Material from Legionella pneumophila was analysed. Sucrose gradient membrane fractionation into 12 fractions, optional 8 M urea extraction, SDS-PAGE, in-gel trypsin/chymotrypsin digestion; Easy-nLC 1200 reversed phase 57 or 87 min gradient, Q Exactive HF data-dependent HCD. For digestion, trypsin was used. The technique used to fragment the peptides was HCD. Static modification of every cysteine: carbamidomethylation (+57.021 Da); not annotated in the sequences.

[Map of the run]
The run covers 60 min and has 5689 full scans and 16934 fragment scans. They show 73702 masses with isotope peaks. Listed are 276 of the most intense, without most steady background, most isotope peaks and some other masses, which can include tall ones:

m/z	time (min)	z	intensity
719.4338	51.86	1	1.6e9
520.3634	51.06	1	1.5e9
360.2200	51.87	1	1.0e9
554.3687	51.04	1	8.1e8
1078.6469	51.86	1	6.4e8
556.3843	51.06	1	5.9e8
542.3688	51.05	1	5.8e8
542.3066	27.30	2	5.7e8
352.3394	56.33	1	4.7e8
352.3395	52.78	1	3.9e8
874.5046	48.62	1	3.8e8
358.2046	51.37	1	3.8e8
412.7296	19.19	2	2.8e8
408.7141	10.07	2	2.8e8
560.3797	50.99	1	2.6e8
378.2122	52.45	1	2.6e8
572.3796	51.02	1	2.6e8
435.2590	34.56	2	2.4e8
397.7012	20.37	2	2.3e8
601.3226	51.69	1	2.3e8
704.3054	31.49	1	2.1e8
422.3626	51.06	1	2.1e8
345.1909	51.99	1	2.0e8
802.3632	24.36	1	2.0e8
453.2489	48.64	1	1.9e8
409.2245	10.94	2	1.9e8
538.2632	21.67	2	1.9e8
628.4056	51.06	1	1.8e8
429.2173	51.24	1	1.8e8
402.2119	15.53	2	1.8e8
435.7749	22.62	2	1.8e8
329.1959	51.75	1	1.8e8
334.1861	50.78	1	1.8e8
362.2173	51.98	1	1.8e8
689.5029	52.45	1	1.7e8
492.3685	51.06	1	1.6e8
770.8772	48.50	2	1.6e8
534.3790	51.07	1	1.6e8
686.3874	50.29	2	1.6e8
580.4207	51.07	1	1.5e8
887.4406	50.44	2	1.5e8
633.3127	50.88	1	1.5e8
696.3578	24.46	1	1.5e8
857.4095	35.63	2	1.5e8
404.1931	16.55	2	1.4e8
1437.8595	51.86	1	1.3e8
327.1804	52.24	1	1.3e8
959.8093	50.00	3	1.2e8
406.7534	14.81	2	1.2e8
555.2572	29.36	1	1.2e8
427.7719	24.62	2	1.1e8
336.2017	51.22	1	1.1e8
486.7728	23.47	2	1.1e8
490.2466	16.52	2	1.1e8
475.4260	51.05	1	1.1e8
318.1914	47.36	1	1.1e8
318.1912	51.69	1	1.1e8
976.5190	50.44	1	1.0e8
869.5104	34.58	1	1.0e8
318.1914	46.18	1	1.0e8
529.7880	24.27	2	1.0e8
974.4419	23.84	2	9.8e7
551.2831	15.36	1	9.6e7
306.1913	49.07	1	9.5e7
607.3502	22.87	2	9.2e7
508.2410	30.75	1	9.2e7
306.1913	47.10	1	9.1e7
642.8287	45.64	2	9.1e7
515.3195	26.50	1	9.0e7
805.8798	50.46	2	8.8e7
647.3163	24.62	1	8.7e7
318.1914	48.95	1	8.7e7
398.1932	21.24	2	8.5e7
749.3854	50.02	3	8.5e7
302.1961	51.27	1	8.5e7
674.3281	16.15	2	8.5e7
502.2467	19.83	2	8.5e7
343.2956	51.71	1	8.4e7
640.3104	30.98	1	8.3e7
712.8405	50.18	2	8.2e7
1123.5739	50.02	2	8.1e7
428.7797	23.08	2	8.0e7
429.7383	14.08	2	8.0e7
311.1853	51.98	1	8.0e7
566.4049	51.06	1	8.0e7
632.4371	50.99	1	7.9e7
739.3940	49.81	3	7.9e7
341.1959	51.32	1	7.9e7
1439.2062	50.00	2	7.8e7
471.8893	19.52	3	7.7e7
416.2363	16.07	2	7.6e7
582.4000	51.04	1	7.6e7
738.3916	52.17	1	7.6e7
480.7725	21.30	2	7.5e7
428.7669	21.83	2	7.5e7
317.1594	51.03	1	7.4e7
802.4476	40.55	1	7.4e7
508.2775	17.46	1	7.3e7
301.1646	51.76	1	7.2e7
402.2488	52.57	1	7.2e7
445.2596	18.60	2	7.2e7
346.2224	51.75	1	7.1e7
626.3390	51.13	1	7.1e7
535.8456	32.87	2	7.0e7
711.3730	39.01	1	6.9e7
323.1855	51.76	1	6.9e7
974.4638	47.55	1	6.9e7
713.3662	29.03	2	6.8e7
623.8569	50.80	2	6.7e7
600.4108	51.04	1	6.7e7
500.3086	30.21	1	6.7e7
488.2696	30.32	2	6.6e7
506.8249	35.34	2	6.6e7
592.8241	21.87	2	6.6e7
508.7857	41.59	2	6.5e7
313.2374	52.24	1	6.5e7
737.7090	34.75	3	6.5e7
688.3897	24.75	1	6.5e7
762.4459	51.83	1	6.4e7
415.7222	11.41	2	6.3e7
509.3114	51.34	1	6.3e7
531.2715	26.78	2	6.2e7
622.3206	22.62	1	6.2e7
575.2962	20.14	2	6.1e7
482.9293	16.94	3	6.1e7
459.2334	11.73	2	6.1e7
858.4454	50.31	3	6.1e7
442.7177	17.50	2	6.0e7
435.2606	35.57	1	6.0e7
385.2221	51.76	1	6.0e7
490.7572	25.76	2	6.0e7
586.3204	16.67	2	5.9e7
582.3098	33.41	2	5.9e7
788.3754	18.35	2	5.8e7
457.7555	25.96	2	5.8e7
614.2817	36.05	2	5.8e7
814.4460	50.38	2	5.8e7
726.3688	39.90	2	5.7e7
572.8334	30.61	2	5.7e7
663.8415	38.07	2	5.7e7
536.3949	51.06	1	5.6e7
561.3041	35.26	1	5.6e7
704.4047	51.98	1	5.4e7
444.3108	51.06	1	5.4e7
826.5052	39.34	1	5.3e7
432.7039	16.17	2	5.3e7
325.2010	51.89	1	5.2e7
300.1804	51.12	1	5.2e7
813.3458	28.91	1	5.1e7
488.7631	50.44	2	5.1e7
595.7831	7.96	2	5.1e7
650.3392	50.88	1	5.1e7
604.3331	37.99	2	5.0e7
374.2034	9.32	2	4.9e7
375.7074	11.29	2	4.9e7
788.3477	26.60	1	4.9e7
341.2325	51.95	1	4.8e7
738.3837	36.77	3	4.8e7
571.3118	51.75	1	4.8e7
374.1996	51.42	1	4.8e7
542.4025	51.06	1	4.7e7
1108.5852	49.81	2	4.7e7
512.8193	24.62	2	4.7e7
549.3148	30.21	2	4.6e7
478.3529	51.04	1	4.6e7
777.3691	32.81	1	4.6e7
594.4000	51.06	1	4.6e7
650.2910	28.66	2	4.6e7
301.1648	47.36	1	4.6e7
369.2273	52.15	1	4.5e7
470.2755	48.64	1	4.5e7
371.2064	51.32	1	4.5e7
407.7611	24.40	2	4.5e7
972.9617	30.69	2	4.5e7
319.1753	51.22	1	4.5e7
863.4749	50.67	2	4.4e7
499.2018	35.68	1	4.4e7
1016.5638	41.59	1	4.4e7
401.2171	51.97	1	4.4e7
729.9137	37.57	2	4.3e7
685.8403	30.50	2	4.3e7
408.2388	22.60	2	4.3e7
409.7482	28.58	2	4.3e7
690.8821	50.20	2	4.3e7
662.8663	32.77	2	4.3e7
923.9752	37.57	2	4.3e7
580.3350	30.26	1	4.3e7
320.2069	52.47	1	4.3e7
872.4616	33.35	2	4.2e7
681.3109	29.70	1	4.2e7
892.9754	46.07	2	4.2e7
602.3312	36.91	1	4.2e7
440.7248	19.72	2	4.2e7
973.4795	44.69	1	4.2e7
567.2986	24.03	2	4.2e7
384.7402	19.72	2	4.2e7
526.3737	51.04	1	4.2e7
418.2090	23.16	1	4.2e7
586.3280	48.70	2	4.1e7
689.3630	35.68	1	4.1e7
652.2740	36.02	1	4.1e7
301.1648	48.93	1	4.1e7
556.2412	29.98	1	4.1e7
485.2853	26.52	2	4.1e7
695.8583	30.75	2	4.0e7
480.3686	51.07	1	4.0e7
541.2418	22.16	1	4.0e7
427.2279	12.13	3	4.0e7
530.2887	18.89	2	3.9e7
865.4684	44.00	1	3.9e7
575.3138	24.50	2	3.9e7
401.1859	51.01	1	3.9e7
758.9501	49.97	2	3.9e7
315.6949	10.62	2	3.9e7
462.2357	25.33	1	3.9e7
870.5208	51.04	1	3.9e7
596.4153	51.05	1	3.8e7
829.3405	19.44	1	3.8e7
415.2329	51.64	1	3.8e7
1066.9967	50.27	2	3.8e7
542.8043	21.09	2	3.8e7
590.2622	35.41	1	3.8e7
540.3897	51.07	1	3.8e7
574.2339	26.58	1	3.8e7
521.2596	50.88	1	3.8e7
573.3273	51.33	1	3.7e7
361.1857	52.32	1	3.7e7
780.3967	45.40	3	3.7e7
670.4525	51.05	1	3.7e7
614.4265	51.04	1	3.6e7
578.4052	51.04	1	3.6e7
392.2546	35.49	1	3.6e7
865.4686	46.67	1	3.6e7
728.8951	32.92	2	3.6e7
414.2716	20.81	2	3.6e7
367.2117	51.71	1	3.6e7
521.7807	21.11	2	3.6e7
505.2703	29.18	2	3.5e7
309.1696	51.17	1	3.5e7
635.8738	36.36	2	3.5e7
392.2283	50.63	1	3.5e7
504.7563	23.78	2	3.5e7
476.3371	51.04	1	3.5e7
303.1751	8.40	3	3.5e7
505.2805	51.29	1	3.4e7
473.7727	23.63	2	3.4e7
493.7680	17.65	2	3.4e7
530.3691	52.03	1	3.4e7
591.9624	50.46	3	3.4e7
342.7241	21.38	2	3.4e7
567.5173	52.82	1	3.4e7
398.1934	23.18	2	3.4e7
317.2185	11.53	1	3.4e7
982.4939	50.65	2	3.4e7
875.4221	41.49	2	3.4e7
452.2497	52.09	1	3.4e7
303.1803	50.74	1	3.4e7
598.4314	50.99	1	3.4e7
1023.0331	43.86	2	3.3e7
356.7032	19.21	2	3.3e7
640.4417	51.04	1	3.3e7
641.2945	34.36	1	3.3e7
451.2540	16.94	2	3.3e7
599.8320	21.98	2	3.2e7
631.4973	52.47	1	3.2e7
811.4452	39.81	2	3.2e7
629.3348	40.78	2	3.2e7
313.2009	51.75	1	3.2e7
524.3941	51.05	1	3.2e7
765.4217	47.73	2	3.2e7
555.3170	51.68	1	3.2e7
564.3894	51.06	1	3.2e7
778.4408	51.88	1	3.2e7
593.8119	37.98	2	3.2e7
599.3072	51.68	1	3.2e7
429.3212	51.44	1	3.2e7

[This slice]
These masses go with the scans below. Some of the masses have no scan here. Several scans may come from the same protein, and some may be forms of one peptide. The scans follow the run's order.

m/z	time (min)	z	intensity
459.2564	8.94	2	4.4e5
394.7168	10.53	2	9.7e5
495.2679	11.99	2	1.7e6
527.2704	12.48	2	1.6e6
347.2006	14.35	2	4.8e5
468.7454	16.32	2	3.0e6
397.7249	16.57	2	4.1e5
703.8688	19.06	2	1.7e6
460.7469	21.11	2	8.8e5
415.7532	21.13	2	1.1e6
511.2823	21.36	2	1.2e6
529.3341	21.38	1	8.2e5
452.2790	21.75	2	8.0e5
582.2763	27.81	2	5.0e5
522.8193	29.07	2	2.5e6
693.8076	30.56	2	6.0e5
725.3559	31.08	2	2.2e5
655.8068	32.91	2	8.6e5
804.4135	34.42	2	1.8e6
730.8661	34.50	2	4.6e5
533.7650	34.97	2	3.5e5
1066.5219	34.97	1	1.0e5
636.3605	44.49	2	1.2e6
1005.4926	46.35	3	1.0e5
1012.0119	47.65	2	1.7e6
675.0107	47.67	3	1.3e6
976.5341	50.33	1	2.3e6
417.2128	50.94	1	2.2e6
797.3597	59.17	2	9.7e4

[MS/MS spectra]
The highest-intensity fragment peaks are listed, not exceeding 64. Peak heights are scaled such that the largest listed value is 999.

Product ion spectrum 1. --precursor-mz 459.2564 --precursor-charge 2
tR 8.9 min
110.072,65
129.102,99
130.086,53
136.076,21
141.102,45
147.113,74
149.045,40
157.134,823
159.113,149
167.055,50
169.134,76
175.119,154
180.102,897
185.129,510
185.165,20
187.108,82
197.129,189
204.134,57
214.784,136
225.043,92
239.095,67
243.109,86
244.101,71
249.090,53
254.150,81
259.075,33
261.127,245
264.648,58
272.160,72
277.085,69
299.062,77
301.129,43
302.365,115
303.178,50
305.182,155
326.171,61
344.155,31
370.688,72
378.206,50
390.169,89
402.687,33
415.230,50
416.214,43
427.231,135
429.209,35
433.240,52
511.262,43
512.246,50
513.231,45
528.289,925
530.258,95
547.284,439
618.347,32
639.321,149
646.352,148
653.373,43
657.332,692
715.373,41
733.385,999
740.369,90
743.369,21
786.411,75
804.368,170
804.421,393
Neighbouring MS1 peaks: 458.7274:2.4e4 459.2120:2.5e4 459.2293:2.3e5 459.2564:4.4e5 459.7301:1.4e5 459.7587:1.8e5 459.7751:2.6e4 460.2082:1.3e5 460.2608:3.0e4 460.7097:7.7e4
What each peak is: 147.11 is y1; 204.13 is y2; 305.18 is y3; 433.24 is y4; 547.28 is y5; 646.35 is y6; 733.39 is y7; 804.42 is y8; 185.13 is b2; 272.16 is b3; 129.10 is y1-H2O; 130.09 is y1-NH3; 187.11 is y2-NH3; 415.23 is y4-H2O; 416.21 is y4-NH3; 530.26 is y5-NH3; 715.37 is y7-H2O; 786.41 is y8-H2O; 254.15 is b3-H2O; 157.13 is a2; 243.11 is internal-NQ; 344.16 is internal-NQT; 429.21 is internal-SVNQ
Likeliest peptide: LASVNQTGK
Confidence: 99%

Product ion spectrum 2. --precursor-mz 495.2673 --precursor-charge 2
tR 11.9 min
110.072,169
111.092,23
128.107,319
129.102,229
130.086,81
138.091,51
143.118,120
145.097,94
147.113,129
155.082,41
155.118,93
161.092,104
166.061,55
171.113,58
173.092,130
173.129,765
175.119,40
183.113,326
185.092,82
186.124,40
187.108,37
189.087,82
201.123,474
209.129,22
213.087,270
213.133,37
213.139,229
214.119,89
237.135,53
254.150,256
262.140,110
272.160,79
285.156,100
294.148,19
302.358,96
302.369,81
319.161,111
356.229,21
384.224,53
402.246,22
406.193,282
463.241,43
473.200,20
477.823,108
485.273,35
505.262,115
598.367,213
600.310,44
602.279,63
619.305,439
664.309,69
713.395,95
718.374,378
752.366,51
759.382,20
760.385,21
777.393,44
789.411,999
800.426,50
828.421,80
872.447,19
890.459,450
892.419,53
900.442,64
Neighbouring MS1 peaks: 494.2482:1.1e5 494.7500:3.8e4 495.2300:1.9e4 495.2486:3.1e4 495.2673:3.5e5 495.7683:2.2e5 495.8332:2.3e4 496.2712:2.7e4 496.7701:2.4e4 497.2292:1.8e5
What each peak is: 147.11 is y1; 262.14 is y2; 319.16 is y3; 406.19 is y4; 505.26 is y5; 619.31 is y6; 718.37 is y7; 789.41 is y8; 890.46 is y9; 201.12 is b2; 272.16 is b3; 485.27 is b5; 129.10 is y1-H2O; 130.09 is y1-NH3; 602.28 is y6-NH3; 872.45 is y9-H2O; 183.11 is b2-H2O; 254.15 is b3-H2O; 173.13 is a2; 143.12 is internal-AV-CO; 145.10 is internal-TA-CO; 155.08 is internal-TA-H2O; 171.11 is internal-AV; 173.09 is internal-TA; 186.12 is internal-VN-CO; 187.11 is internal-VS; 214.12 is internal-VN; 285.16 is internal-AVN; 384.22 is internal-AVNV
Likeliest peptide: VTAVNVSGDK
Confidence: 99%

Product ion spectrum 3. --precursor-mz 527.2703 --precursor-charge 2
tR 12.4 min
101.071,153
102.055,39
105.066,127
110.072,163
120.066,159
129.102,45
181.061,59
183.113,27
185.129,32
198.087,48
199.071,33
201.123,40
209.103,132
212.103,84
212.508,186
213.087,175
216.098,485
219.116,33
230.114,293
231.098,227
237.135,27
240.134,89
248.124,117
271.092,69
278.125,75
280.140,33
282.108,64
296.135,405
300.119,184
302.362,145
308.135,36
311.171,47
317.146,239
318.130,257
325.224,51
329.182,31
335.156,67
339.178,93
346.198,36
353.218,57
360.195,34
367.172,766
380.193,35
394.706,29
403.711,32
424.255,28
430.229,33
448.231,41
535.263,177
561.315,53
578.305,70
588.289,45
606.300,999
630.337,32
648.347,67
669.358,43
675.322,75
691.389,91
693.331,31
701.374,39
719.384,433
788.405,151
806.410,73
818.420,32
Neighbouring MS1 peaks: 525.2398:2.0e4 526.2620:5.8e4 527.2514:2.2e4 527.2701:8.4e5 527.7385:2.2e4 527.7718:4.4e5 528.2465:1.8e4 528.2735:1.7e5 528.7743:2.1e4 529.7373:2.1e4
What each peak is: 120.07 is y1; 248.12 is y2; 335.16 is y3; 448.23 is y9(2+); 296.14 is b3; 367.17 is b4; 535.26 is b6; 606.30 is b7; 719.38 is b8; 360.20 is b8(2+); 806.41 is b9; 403.71 is b9(2+); 102.06 is y1-H2O; 230.11 is y2-H2O; 231.10 is y2-NH3; 317.15 is y3-H2O; 318.13 is y3-NH3; 430.23 is y4-H2O; 669.36 is y7-H2O; 278.13 is b3-H2O; 588.29 is b7-H2O; 701.37 is b8-H2O; 788.41 is b9-H2O; 394.71 is b9-H2O(2+); 339.18 is a4; 578.31 is a7; 691.39 is a8; 183.11 is internal-IS-H2O; 185.13 is internal-AI; 198.09 is internal-SQ-H2O; 201.12 is internal-IS; 209.10 is internal-AH; 216.10 is internal-SQ; 240.13 is internal-APA; 280.14 is internal-AHA; 311.17 is internal-APAA; 329.18 is internal-ISQ; 353.22 is internal-PAAI; 101.07 is immonium Q; 110.07 is immonium H
Likeliest peptide: SAHAPAAISQT
Confidence: 99%

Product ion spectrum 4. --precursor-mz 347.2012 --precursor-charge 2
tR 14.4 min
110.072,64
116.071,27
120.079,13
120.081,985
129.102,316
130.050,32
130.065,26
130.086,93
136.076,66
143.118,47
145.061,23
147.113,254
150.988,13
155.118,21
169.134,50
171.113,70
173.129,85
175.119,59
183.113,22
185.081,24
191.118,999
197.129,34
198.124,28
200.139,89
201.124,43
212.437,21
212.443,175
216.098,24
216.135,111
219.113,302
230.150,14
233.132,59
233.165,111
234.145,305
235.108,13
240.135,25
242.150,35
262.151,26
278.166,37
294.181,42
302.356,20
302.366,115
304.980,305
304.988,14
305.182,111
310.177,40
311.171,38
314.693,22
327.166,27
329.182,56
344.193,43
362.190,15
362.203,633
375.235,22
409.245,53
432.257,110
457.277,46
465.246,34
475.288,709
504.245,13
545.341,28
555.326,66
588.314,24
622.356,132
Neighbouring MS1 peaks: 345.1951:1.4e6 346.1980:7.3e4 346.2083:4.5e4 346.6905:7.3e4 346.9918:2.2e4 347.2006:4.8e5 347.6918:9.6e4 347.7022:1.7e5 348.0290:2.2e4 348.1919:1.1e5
What each peak is: none made
Likeliest peptide: unassigned

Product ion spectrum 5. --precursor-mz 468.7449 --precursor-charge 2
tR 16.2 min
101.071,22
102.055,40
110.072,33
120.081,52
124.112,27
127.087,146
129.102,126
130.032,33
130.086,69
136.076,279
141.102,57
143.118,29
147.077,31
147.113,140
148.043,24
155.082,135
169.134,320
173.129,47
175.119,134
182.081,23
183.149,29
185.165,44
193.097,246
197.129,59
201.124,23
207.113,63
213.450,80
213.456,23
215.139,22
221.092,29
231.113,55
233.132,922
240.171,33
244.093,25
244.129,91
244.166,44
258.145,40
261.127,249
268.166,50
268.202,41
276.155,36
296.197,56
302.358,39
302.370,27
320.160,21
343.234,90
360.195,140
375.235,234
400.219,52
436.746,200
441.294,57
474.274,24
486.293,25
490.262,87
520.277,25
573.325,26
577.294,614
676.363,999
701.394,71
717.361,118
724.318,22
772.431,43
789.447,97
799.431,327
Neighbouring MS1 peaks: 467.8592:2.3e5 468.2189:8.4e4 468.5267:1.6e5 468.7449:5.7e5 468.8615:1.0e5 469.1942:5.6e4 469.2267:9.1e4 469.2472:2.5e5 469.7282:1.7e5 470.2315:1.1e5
What each peak is: 175.12 is y1; 375.24 is y3; 490.26 is y4; 577.29 is y5; 676.36 is y6; 789.45 is y7; 261.13 is b2; 360.20 is b3; 197.13 is b2-CH4SO; 296.20 is b3-CH4SO; 233.13 is a2; 436.75 is prec-CH4SO(2+); 173.13 is internal-SI-CO; 201.12 is internal-SI
Likeliest peptide: M[Oxidation]IVSDSIR
Confidence: 99%

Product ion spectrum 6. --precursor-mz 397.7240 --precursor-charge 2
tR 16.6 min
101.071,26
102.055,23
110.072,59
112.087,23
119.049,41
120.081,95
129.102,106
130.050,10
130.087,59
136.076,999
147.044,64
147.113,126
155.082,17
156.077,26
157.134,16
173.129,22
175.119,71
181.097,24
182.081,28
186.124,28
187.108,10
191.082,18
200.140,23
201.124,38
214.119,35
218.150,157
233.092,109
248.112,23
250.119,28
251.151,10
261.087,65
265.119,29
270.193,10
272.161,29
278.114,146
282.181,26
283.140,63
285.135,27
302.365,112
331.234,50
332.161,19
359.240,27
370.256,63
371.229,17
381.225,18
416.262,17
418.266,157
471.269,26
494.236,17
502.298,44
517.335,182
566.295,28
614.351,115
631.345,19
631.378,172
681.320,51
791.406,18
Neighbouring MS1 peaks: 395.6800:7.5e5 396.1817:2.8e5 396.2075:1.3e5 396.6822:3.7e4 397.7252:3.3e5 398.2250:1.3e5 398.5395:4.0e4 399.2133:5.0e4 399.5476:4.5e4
What each peak is: 147.11 is y1; 218.15 is y2; 331.23 is y3; 418.27 is y4; 517.34 is y5; 631.38 is y6; 278.11 is b2; 129.10 is y1-H2O; 130.09 is y1-NH3; 200.14 is y2-H2O; 201.12 is y2-NH3; 614.35 is y6-NH3; 261.09 is b2-NH3; 250.12 is a2; 186.12 is internal-NV-CO; 187.11 is internal-VS; 214.12 is internal-NV; 272.16 is internal-SIA; 371.23 is internal-VSIA; 136.08 is immonium Y
Likeliest peptide: YNVSIAK
Confidence: 99%

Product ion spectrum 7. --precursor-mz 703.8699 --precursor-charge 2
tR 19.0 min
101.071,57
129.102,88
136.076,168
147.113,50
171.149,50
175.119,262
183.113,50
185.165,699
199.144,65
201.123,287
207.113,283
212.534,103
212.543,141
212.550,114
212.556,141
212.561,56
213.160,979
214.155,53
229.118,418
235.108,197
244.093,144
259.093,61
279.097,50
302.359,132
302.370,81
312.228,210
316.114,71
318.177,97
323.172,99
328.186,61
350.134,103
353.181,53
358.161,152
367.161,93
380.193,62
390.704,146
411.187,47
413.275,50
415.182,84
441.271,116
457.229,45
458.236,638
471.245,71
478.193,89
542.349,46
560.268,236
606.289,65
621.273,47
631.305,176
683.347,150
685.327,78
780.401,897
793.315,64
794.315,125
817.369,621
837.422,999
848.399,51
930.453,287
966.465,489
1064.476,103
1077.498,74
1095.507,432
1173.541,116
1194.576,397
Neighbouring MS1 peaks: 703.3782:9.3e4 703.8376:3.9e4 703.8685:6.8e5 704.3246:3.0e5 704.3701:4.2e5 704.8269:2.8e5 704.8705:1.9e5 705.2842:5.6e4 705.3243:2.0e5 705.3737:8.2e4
What each peak is: 175.12 is y1; 458.24 is y4; 683.35 is y6; 780.40 is y7; 390.70 is y7(2+); 837.42 is y8; 966.47 is y9; 1095.51 is y10; 1194.58 is y11; 213.16 is b2; 312.23 is b3; 441.27 is b4; 1077.50 is y10-H2O; 185.17 is a2; 413.28 is a4; 171.15 is internal-VV-CO; 199.14 is internal-VV; 201.12 is internal-VE-CO; 229.12 is internal-VE; 259.09 is internal-EE; 316.11 is internal-EEG; 323.17 is internal-PPQ; 328.19 is internal-VVE; 358.16 is internal-VEE; 380.19 is internal-GPPQ; 415.18 is internal-VEEG; 457.23 is internal-VVEE; 606.29 is internal-PPQPAD; 101.07 is immonium Q
Likeliest peptide: IVVEEGPPQPADR
Confidence: 99%

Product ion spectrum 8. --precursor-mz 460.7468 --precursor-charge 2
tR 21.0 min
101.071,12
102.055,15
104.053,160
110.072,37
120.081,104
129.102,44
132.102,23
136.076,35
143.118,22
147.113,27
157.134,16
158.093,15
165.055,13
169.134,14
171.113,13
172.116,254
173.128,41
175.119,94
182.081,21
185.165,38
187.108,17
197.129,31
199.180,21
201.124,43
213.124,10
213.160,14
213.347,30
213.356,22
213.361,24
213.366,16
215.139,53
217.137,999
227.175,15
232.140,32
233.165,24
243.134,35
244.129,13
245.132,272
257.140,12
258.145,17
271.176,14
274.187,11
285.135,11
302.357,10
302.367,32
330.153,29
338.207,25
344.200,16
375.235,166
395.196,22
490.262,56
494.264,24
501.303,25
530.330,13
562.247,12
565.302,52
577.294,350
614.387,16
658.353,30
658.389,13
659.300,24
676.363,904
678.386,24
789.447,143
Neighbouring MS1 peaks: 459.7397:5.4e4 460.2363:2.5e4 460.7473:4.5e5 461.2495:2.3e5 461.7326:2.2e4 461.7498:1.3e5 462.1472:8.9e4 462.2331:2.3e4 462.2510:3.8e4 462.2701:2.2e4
Against scan 5, this peptide measures about 16.00 Da lighter. Shared peaks include scan 5's y1, y3, y4, y5, y6 and y7. Moved by the same mass: scan 5's b2 to 245.13, b3 to 344.20.
What each peak is: 175.12 is y1; 375.24 is y3; 490.26 is y4; 577.29 is y5; 676.36 is y6; 789.45 is y7; 245.13 is b2; 344.20 is b3; 158.09 is y1-NH3; 271.18 is y2-NH3; 658.35 is y6-H2O; 217.14 is a2; 173.13 is internal-SI-CO; 185.17 is internal-IV-CO; 187.11 is internal-VS; 201.12 is internal-SI; 213.16 is internal-IV; 104.05 is immonium M
Likeliest peptide: MIVSDSIR
Confidence: 99%

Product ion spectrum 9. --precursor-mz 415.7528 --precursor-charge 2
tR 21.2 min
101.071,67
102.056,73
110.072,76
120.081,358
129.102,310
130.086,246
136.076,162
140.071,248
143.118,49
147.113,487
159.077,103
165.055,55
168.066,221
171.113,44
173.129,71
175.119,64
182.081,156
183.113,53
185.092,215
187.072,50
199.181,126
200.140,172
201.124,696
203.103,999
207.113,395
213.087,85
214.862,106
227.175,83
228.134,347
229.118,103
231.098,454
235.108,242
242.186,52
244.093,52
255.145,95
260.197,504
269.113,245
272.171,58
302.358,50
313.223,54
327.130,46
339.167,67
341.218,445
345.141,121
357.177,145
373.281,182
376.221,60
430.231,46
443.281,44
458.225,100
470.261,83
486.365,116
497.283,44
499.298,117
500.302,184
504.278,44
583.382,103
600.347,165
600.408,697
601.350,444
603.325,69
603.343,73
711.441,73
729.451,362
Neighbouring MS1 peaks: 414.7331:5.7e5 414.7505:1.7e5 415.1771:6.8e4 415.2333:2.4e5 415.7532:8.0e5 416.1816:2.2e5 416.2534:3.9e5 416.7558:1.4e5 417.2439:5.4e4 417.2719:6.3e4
What each peak is: 147.11 is y1; 260.20 is y2; 373.28 is y3; 486.37 is y4; 600.41 is y5; 729.45 is y6; 231.10 is b2; 345.14 is b3; 458.23 is b4; 129.10 is y1-H2O; 130.09 is y1-NH3; 242.19 is y2-H2O; 583.38 is y5-NH3; 711.44 is y6-H2O; 213.09 is b2-H2O; 327.13 is b3-H2O; 203.10 is a2; 430.23 is a4; 339.17 is internal-ENL-H2O; 341.22 is internal-NLI; 357.18 is internal-ENL; 470.26 is internal-ENLI; 102.06 is immonium E
Likeliest peptide: TENLIIK
Confidence: 99%

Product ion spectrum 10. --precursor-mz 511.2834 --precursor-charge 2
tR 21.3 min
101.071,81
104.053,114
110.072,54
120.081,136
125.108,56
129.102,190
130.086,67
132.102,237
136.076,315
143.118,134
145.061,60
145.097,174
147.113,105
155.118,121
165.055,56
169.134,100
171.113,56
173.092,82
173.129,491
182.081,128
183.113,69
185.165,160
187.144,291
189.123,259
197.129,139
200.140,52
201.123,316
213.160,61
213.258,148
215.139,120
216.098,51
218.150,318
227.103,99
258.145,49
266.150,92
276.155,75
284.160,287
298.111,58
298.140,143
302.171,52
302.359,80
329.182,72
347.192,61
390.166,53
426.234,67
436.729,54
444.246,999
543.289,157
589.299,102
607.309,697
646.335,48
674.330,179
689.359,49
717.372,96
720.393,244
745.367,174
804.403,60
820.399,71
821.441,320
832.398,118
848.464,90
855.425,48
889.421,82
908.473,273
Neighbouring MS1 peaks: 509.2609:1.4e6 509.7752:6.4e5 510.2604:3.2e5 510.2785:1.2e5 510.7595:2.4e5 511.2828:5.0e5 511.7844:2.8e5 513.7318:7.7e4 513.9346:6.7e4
What each peak is: 147.11 is y1; 218.15 is y2; 347.19 is y3; 444.25 is y4; 607.31 is y5; 720.39 is y6; 821.44 is y7; 908.47 is y8; 201.12 is b2; 302.17 is b3; 129.10 is y1-H2O; 130.09 is y1-NH3; 200.14 is y2-H2O; 329.18 is y3-H2O; 426.23 is y4-H2O; 589.30 is y5-H2O; 183.11 is b2-H2O; 284.16 is b3-H2O; 173.13 is a2; 187.14 is internal-TL-CO; 197.13 is internal-TL-H2O; 215.14 is internal-TL; 227.10 is internal-PE; 298.14 is internal-PEA; 390.17 is internal-YPE; 136.08 is immonium Y
Likeliest peptide: LSTLYPEAK
Confidence: 99%

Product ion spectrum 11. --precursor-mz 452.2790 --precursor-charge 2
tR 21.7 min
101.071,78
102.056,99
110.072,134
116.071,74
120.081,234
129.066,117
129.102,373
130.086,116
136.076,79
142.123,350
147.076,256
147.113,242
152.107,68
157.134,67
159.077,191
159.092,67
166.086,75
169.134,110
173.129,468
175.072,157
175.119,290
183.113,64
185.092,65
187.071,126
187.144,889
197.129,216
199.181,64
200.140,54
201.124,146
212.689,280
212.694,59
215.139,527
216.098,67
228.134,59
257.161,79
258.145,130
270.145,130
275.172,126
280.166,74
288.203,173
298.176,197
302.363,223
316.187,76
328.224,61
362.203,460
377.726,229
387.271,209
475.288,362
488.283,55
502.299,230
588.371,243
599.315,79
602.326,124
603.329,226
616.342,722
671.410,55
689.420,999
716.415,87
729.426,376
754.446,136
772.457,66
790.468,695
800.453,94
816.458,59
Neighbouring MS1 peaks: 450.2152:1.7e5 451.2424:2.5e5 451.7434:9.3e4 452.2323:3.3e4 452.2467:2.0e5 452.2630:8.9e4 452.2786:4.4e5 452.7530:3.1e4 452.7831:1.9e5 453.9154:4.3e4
What each peak is: 147.11 is y1; 275.17 is y2; 362.20 is y3; 475.29 is y4; 588.37 is y5; 689.42 is y6; 790.47 is y7; 215.14 is b2; 316.19 is b3; 129.10 is y1-H2O; 130.09 is y1-NH3; 257.16 is y2-H2O; 258.15 is y2-NH3; 671.41 is y6-H2O; 772.46 is y7-H2O; 197.13 is b2-H2O; 298.18 is b3-H2O; 187.14 is a2; 173.13 is internal-LS-CO; 183.11 is internal-LS-H2O; 201.12 is internal-LS; 216.10 is internal-SQ; 328.22 is internal-TLL; 101.07 is immonium Q
Likeliest peptide: ITTLLSQK
Confidence: 99%

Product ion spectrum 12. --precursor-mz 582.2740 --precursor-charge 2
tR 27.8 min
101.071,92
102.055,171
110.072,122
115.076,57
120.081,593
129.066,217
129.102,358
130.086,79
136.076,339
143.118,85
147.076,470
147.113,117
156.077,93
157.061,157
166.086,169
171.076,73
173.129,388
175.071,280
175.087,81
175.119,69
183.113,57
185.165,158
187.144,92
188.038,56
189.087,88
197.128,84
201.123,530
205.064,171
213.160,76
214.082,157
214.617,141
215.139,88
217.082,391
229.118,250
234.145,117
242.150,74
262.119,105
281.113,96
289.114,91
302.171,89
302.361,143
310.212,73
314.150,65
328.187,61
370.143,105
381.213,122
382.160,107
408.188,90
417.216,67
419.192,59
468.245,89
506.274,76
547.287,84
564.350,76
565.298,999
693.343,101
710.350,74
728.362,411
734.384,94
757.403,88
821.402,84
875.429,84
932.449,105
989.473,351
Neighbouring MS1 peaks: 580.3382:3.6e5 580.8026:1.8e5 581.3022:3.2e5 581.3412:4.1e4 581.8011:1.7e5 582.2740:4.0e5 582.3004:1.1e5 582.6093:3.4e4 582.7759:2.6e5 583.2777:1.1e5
What each peak is: 147.11 is y1; 234.15 is y2; 381.21 is y3; 468.25 is y4; 565.30 is y5; 728.36 is y6; 875.43 is y7; 932.45 is y8; 989.47 is y9; 175.07 is b2; 289.11 is b4; 129.10 is y1-H2O; 130.09 is y1-NH3; 547.29 is y5-H2O; 710.35 is y6-H2O; 157.06 is b2-H2O; 214.08 is b3-H2O; 147.08 is a2; 262.12 is internal-GGF; 419.19 is internal-PSFS; 120.08 is immonium F; 136.08 is immonium Y
Likeliest peptide: SSGGFYPSFSK
Confidence: 99%

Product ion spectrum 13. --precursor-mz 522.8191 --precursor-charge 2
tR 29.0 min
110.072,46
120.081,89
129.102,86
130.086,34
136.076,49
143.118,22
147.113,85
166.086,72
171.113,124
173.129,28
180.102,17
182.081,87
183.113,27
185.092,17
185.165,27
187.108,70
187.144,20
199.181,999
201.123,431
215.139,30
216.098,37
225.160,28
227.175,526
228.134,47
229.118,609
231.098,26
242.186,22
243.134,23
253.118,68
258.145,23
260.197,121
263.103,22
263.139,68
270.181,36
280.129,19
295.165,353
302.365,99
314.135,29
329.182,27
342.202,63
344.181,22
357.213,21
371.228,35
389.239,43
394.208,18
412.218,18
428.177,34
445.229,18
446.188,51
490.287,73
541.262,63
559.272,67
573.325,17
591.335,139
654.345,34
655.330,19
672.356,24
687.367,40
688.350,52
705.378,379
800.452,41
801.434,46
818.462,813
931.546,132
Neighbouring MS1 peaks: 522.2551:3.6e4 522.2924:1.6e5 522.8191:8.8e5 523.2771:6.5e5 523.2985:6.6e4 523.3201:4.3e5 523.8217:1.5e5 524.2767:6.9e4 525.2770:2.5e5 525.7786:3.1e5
What each peak is: 147.11 is y1; 260.20 is y2; 389.24 is y3; 490.29 is y4; 591.34 is y5; 705.38 is y6; 818.46 is y7; 931.55 is y8; 227.18 is b2; 129.10 is y1-H2O; 130.09 is y1-NH3; 242.19 is y2-H2O; 371.23 is y3-H2O; 573.33 is y5-H2O; 687.37 is y6-H2O; 688.35 is y6-NH3; 800.45 is y7-H2O; 801.43 is y7-NH3; 199.18 is a2; 215.14 is internal-EI-CO; 216.10 is internal-NT; 228.13 is internal-LN; 231.10 is internal-TE; 243.13 is internal-EI; 329.18 is internal-LNT; 344.18 is internal-TEI; 445.23 is internal-TTEI; 446.19 is internal-NTTE
Likeliest peptide: LLLNTTEIK
Confidence: 99%

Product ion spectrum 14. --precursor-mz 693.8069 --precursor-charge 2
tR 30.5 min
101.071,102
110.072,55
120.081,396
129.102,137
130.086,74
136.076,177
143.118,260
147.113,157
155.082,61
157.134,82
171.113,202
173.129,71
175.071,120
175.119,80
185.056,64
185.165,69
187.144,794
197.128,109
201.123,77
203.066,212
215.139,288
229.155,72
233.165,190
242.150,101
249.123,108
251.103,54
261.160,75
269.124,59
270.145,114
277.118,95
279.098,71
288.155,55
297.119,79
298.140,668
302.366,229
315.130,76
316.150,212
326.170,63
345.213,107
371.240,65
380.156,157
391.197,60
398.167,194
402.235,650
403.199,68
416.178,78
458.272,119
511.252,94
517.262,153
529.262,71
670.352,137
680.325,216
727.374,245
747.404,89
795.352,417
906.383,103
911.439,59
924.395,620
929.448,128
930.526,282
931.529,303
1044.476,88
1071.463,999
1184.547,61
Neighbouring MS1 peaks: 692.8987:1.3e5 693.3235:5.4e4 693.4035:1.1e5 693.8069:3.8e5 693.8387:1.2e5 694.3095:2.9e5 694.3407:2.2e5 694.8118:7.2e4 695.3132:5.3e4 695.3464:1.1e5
What each peak is: 147.11 is y1; 345.21 is y3; 402.24 is y4; 517.26 is y5; 680.33 is y6; 795.35 is y7; 924.40 is y8; 1071.46 is y9; 1184.55 is y10; 203.07 is b2; 316.15 is b3; 129.10 is y1-H2O; 130.09 is y1-NH3; 906.38 is y8-H2O; 185.06 is b2-H2O; 298.14 is b3-H2O; 175.07 is a2; 288.16 is a3; 155.08 is internal-GP; 173.13 is internal-SI-CO; 201.12 is internal-SI; 233.17 is internal-IF-CO; 249.12 is internal-FE-CO; 251.10 is internal-DY-CO; 261.16 is internal-IF; 277.12 is internal-FE; 279.10 is internal-DY; 120.08 is immonium F; 136.08 is immonium Y
Likeliest peptide: DSIFEDYDGPTK
Confidence: 99%

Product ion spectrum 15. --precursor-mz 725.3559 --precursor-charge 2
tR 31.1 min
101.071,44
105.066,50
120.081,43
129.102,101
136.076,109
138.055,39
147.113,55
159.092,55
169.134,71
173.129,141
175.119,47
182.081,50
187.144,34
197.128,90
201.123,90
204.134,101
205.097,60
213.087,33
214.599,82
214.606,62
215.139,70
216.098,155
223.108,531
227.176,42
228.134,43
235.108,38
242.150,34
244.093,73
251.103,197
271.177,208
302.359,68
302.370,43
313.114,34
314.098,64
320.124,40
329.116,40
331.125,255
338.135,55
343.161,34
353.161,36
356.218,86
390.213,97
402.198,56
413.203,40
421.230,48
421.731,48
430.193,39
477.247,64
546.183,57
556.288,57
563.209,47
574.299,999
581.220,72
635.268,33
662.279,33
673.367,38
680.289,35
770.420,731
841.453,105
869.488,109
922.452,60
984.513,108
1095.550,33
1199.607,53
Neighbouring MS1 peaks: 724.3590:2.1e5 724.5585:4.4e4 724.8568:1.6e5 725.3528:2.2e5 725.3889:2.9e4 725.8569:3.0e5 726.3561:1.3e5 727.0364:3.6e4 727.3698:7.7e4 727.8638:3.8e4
What each peak is: 147.11 is y1; 204.13 is y2; 390.21 is y3; 477.25 is y4; 574.30 is y5; 673.37 is y6; 770.42 is y7; 869.49 is y8; 984.51 is y9; 1199.61 is y11; 251.10 is b2; 338.14 is b3; 581.22 is b5; 680.29 is b6; 129.10 is y1-H2O; 556.29 is y5-H2O; 1095.55 is y10-NH3; 320.12 is b3-H2O; 563.21 is b5-H2O; 662.28 is b6-H2O; 223.11 is a2; 169.13 is internal-VP-CO; 197.13 is internal-VP; 216.10 is internal-SQ; 244.09 is internal-QD; 313.11 is internal-SQD-H2O; 331.13 is internal-SQD; 343.16 is internal-QDV; 430.19 is internal-SQDV; 101.07 is immonium Q; 136.08 is immonium Y; 159.09 is immonium W
Likeliest peptide: SYSQDVPVPSWGK
Confidence: 99%

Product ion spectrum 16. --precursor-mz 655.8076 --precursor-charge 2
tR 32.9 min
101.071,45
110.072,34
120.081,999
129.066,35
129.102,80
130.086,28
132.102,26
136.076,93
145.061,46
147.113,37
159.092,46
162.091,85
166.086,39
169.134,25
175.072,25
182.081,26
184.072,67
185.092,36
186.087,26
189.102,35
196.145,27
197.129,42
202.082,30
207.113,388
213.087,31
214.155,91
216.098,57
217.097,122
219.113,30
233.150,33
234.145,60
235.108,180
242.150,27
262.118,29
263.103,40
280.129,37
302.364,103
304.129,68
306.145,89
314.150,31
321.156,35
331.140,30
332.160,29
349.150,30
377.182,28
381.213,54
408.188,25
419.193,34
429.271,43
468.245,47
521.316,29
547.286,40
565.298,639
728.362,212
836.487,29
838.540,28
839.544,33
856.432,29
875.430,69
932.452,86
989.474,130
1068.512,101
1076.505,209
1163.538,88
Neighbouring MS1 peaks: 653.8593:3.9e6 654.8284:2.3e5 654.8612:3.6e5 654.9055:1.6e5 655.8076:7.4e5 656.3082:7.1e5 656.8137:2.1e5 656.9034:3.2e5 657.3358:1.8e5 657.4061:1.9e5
Relative to scan 12, this peptide measures about 147.07 Da heavier. Shared peaks include scan 12's y2, y3, y4, y5, y6, y7, y8 and y9.
What each peak is: 147.11 is y1; 234.15 is y2; 381.21 is y3; 468.25 is y4; 565.30 is y5; 728.36 is y6; 875.43 is y7; 932.45 is y8; 989.47 is y9; 1076.51 is y10; 1163.54 is y11; 235.11 is b2; 129.10 is y1-H2O; 130.09 is y1-NH3; 547.29 is y5-H2O; 217.10 is b2-H2O; 304.13 is b3-H2O; 207.11 is a2; 145.06 is internal-SG; 175.07 is internal-SS; 184.07 is internal-SGG-H2O; 185.09 is internal-PS; 202.08 is internal-SGG; 262.12 is internal-GGF; 314.15 is internal-PSF-H2O; 332.16 is internal-PSF; 349.15 is internal-SGGF; 419.19 is internal-PSFS; 120.08 is immonium F; 136.08 is immonium Y
Likeliest peptide: FSSGGFYPSFSK
Confidence: 99%

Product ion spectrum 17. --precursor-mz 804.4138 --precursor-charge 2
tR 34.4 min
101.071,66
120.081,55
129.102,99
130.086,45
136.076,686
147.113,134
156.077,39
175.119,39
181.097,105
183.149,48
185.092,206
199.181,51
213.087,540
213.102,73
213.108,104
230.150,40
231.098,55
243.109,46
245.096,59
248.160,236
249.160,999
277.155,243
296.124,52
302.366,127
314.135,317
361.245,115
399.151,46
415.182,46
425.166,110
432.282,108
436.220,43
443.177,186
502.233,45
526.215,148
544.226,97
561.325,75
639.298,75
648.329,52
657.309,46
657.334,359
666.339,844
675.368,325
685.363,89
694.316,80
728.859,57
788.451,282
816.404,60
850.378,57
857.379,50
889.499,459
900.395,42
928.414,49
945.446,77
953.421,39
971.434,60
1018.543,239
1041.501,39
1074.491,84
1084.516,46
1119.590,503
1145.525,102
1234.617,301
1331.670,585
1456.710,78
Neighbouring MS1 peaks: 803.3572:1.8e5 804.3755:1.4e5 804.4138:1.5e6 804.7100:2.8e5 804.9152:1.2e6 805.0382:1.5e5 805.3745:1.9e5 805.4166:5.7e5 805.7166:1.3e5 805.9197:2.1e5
What each peak is: 147.11 is y1; 248.16 is y2; 361.25 is y3; 432.28 is y4; 561.33 is y5; 675.37 is y6; 788.45 is y7; 889.50 is y8; 1018.54 is y9; 1119.59 is y10; 1234.62 is y11; 1331.67 is y12; 666.34 is y12(2+); 277.16 is b2; 129.10 is y1-H2O; 130.09 is y1-NH3; 230.15 is y2-H2O; 657.33 is y12-H2O(2+); 249.16 is a2; 185.09 is internal-PD-CO; 213.09 is internal-PD; 231.10 is internal-TE; 296.12 is internal-PDT-H2O; 314.14 is internal-PDT; 443.18 is internal-PDTE; 544.23 is internal-PDTET; 657.31 is internal-PDTETI; 136.08 is immonium Y
Likeliest peptide: YLPDTETINEALTK
Confidence: 99%

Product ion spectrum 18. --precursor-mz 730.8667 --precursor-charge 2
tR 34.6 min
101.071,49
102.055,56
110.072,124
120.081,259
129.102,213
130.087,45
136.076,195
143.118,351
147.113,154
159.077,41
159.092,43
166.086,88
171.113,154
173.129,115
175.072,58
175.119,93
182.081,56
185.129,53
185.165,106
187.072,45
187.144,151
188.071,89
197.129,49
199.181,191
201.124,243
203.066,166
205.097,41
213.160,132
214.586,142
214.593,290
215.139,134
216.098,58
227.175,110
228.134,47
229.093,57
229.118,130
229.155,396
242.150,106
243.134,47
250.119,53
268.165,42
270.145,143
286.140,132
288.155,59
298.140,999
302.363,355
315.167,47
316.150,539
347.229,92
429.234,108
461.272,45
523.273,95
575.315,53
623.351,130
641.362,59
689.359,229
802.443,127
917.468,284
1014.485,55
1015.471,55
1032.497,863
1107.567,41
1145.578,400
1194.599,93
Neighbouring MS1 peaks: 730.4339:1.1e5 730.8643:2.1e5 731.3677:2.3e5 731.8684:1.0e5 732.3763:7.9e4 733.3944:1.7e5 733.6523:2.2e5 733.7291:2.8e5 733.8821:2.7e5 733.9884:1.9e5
What each peak is: 147.11 is y1; 347.23 is y3; 461.27 is y4; 575.32 is y5; 689.36 is y6; 802.44 is y7; 917.47 is y8; 1032.50 is y9; 1145.58 is y10; 203.07 is b2; 316.15 is b3; 429.23 is b4; 129.10 is y1-H2O; 130.09 is y1-NH3; 1014.49 is y9-H2O; 1015.47 is y9-NH3; 298.14 is b3-H2O; 175.07 is a2; 288.16 is a3; 173.13 is internal-SI-CO; 199.18 is internal-II-CO; 201.12 is internal-SI; 227.18 is internal-II; 228.13 is internal-LN; 229.09 is internal-NN; 229.12 is internal-ID; 315.17 is internal-NSI
Likeliest peptide: DSIIDDLNNNSIK
Confidence: 99%

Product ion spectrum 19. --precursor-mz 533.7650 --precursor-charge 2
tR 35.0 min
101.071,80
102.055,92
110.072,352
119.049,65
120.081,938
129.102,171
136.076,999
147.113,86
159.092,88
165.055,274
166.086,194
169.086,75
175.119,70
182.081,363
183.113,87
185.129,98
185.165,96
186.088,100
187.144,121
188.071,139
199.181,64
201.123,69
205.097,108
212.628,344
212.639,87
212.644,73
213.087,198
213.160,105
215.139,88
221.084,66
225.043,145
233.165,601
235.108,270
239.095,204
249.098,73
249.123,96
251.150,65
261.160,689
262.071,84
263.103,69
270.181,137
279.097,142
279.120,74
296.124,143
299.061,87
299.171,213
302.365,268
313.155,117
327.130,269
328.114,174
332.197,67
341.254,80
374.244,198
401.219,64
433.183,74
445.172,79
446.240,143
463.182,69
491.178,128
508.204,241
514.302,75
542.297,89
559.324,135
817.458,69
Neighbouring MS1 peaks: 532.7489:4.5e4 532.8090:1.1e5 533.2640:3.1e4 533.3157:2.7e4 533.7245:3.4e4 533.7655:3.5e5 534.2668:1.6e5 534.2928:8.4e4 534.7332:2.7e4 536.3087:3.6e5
What each peak is: 182.08 is y1; 296.12 is y2; 508.20 is y4; 261.16 is b2; 374.24 is b3; 559.32 is b5; 279.10 is y2-NH3; 491.18 is y4-NH3; 542.30 is b5-NH3; 233.17 is a2; 185.13 is internal-IA; 186.09 is internal-AN; 213.09 is internal-PD; 299.17 is internal-IAN; 327.13 is internal-NPD; 332.20 is internal-FIA; 446.24 is internal-FIAN; 120.08 is immonium F; 136.08 is immonium Y
Likeliest peptide: IFIANPDNY
Confidence: 99%

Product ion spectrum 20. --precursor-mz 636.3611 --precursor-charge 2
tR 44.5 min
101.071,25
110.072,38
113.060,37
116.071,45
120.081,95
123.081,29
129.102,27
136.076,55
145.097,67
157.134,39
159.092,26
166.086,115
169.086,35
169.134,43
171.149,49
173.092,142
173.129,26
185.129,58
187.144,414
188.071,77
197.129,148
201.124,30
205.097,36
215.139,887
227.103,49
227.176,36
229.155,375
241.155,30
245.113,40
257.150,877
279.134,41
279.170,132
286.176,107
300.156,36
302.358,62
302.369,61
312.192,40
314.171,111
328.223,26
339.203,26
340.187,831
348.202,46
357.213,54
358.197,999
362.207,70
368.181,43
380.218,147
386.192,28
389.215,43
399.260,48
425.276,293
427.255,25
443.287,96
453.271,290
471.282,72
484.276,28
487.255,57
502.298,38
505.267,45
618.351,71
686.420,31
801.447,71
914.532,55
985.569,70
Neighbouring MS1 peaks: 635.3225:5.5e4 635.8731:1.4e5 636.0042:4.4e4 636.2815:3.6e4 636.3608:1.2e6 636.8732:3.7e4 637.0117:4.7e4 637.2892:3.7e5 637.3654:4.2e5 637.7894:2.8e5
What each peak is: none made
Likeliest peptide: unidentified
Several fragments fit a peptide of similar m/z: TAIAIDAIINQK, 2+, precursor 635.87. Ions: 173.09 is b2; 286.18 is b3; 357.21 is b4; 389.22 is y3; 502.30 is y4; 686.42 is y6; 801.45 is y7; 914.53 is y8; 985.57 is y9

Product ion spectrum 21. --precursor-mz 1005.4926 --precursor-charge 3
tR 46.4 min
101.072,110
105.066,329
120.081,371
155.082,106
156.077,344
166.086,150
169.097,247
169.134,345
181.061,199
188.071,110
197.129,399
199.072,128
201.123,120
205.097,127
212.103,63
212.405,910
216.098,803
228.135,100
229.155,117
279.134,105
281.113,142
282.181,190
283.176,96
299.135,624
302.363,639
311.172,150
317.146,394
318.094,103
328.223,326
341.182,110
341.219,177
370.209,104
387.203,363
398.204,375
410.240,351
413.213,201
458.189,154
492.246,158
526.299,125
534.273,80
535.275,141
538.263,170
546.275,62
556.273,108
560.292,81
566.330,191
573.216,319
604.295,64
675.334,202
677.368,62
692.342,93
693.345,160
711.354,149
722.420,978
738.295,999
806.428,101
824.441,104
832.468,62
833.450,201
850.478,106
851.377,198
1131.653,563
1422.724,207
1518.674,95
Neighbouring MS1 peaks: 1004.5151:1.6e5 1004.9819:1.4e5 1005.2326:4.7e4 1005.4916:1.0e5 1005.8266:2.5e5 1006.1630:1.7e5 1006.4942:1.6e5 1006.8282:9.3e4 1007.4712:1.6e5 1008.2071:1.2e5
What each peak is: none made
Likeliest peptide: unknown

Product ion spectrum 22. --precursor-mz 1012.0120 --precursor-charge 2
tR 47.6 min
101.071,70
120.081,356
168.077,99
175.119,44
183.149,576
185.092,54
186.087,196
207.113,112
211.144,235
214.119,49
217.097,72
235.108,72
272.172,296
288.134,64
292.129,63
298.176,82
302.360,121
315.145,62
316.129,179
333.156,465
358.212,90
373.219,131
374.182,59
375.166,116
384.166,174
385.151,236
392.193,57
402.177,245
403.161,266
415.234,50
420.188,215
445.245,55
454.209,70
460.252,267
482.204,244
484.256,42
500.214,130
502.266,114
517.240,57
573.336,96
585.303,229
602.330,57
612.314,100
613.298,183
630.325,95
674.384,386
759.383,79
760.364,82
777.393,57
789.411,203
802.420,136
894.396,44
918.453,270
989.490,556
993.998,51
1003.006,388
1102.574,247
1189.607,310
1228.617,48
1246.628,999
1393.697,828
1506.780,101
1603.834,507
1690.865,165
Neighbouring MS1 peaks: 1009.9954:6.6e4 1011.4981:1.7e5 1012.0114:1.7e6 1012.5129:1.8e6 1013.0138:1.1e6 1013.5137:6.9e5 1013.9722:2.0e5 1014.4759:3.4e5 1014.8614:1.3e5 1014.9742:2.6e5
What each peak is: 175.12 is y1; 272.17 is y2; 373.22 is y3; 460.25 is y4; 573.34 is y5; 674.38 is y6; 789.41 is y7; 918.45 is y8; 989.49 is y9; 1102.57 is y10; 1189.61 is y11; 1246.63 is y12; 1393.70 is y13; 1506.78 is y14; 1603.83 is y15; 802.42 is y15(2+); 1690.87 is y16; 186.09 is b2; 333.16 is b3; 420.19 is b4; 517.24 is b5; 630.33 is b6; 777.39 is b7; 1228.62 is y12-H2O; 168.08 is b2-H2O; 315.15 is b3-H2O; 316.13 is b3-NH3; 402.18 is b4-H2O; 403.16 is b4-NH3; 500.21 is b5-NH3; 612.31 is b6-H2O; 613.30 is b6-NH3; 759.38 is b7-H2O; 760.36 is b7-NH3; 101.07 is a1; 392.19 is a4; 602.33 is a6; 1003.01 is prec-H2O(2+); 183.15 is internal-PI-CO; 185.09 is internal-SP; 207.11 is internal-FS-CO; 211.14 is internal-PI; 217.10 is internal-FS-H2O; 235.11 is internal-FS; 292.13 is internal-GFS; 298.18 is internal-SPI; 358.21 is internal-PIF; 415.23 is internal-PIFG; 445.25 is internal-FSPI; 502.27 is internal-PIFGS; 120.08 is immonium F
Likeliest peptide: QGFSPIFGSLAEDTISTPR
Confidence: 99%

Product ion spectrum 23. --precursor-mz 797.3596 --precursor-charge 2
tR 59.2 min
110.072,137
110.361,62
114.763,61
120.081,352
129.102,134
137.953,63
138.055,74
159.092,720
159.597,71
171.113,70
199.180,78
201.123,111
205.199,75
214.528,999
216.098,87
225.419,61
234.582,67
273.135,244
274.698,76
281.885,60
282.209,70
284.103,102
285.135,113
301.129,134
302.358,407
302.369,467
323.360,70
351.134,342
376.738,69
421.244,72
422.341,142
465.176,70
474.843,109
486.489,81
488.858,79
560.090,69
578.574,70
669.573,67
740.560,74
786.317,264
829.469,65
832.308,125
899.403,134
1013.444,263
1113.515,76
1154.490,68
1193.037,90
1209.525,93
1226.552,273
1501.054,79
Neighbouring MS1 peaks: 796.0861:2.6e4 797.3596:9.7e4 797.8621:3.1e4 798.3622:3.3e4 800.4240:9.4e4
What each peak is: none made
Likeliest peptide: unassigned

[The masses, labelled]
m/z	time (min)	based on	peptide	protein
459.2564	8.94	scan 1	LASVNQTGK	Lpg0081 family Dot/Icm T4SS effector (A0AAN5T1D1)
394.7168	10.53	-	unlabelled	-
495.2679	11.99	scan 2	VTAVNVSGDK	Lpg0081 family Dot/Icm T4SS effector (A0AAN5T1D1)
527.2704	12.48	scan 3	SAHAPAAISQT	O-antigen biosynthesis protein (A0A378KB68)
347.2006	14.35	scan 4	unlabelled	-
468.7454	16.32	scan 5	M[Oxidation]IVSDSIR	DUF1574 domain-containing protein (A0A2S6F1M0)
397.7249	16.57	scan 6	YNVSIAK	ceaC
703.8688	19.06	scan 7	IVVEEGPPQPADR	ceaC
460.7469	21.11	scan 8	MIVSDSIR	DUF1574 domain-containing protein (A0A2S6F1M0)
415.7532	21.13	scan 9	TENLIIK	DUF1574 domain-containing protein (A0A2S6F1M0)
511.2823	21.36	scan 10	LSTLYPEAK	Uncharacterized protein (A0A128P7Y6)
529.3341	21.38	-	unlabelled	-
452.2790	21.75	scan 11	ITTLLSQK	DUF1574 domain-containing protein (A0A2S6F1M0)
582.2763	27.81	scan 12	SSGGFYPSFSK	Lpg0081 family Dot/Icm T4SS effector (A0AAN5T1D1)
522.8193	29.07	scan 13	LLLNTTEIK	Uncharacterized protein (A0A128P7Y6)
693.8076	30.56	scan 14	DSIFEDYDGPTK	Lpg0081 family Dot/Icm T4SS effector (A0AAN5T1D1)
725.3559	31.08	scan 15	SYSQDVPVPSWGK	O-antigen biosynthesis protein (A0A378KB68)
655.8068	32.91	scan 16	FSSGGFYPSFSK	Lpg0081 family Dot/Icm T4SS effector (A0AAN5T1D1)
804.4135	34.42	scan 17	YLPDTETINEALTK	Lpg0081 family Dot/Icm T4SS effector (A0AAN5T1D1)
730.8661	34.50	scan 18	DSIIDDLNNNSIK	DUF1574 domain-containing protein (A0A2S6F1M0)
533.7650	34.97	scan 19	IFIANPDNY	Uncharacterized protein (A0A128P7Y6)
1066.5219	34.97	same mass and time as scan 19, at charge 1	IFIANPDNY	Uncharacterized protein (A0A128P7Y6)
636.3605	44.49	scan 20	unlabelled	-
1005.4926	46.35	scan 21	unlabelled	-
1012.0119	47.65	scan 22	QGFSPIFGSLAEDTISTPR	DUF1574 domain-containing protein (A0A2S6F1M0)
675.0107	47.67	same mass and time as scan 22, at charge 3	QGFSPIFGSLAEDTISTPR	DUF1574 domain-containing protein (A0A2S6F1M0)
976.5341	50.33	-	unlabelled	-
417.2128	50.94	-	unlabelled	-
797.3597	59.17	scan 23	unlabelled	-

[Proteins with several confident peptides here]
- Scans 1, 2, 12, 14, 16 and 17: 6 peptides of Lpg0081 family Dot/Icm T4SS effector (JBJ86_11830, A0AAN5T1D1). These scans cover residues 58-81, 223-234, 257-265 and 333-344 of its 441 residues.
- Scans 3 and 15: 2 peptides of O-antigen biosynthesis protein (NCTC12000_00971, A0A378KB68). These scans cover residues 294-306 and 406-416 of its 416 residues.
- Scans 5, 8, 9, 11, 18 and 22: 5 peptides of DUF1574 domain-containing protein (C3928_04640, A0A2S6F1M0). These scans cover residues 57-64, 215-221, 228-246, 270-282 and 352-359 of its 388 residues.
- Scans 6 and 7: 2 peptides of Chemiosmotic efflux system protein C-like protein (ceaC, Q8RNQ6). These scans cover residues 61-67 and 292-304 of its 448 residues.
- Scans 10, 13 and 19: 3 peptides of Uncharacterized protein (JBJ86_08895, A0A128P7Y6). These scans cover residues 134-151 and 171-179 of its 181 residues.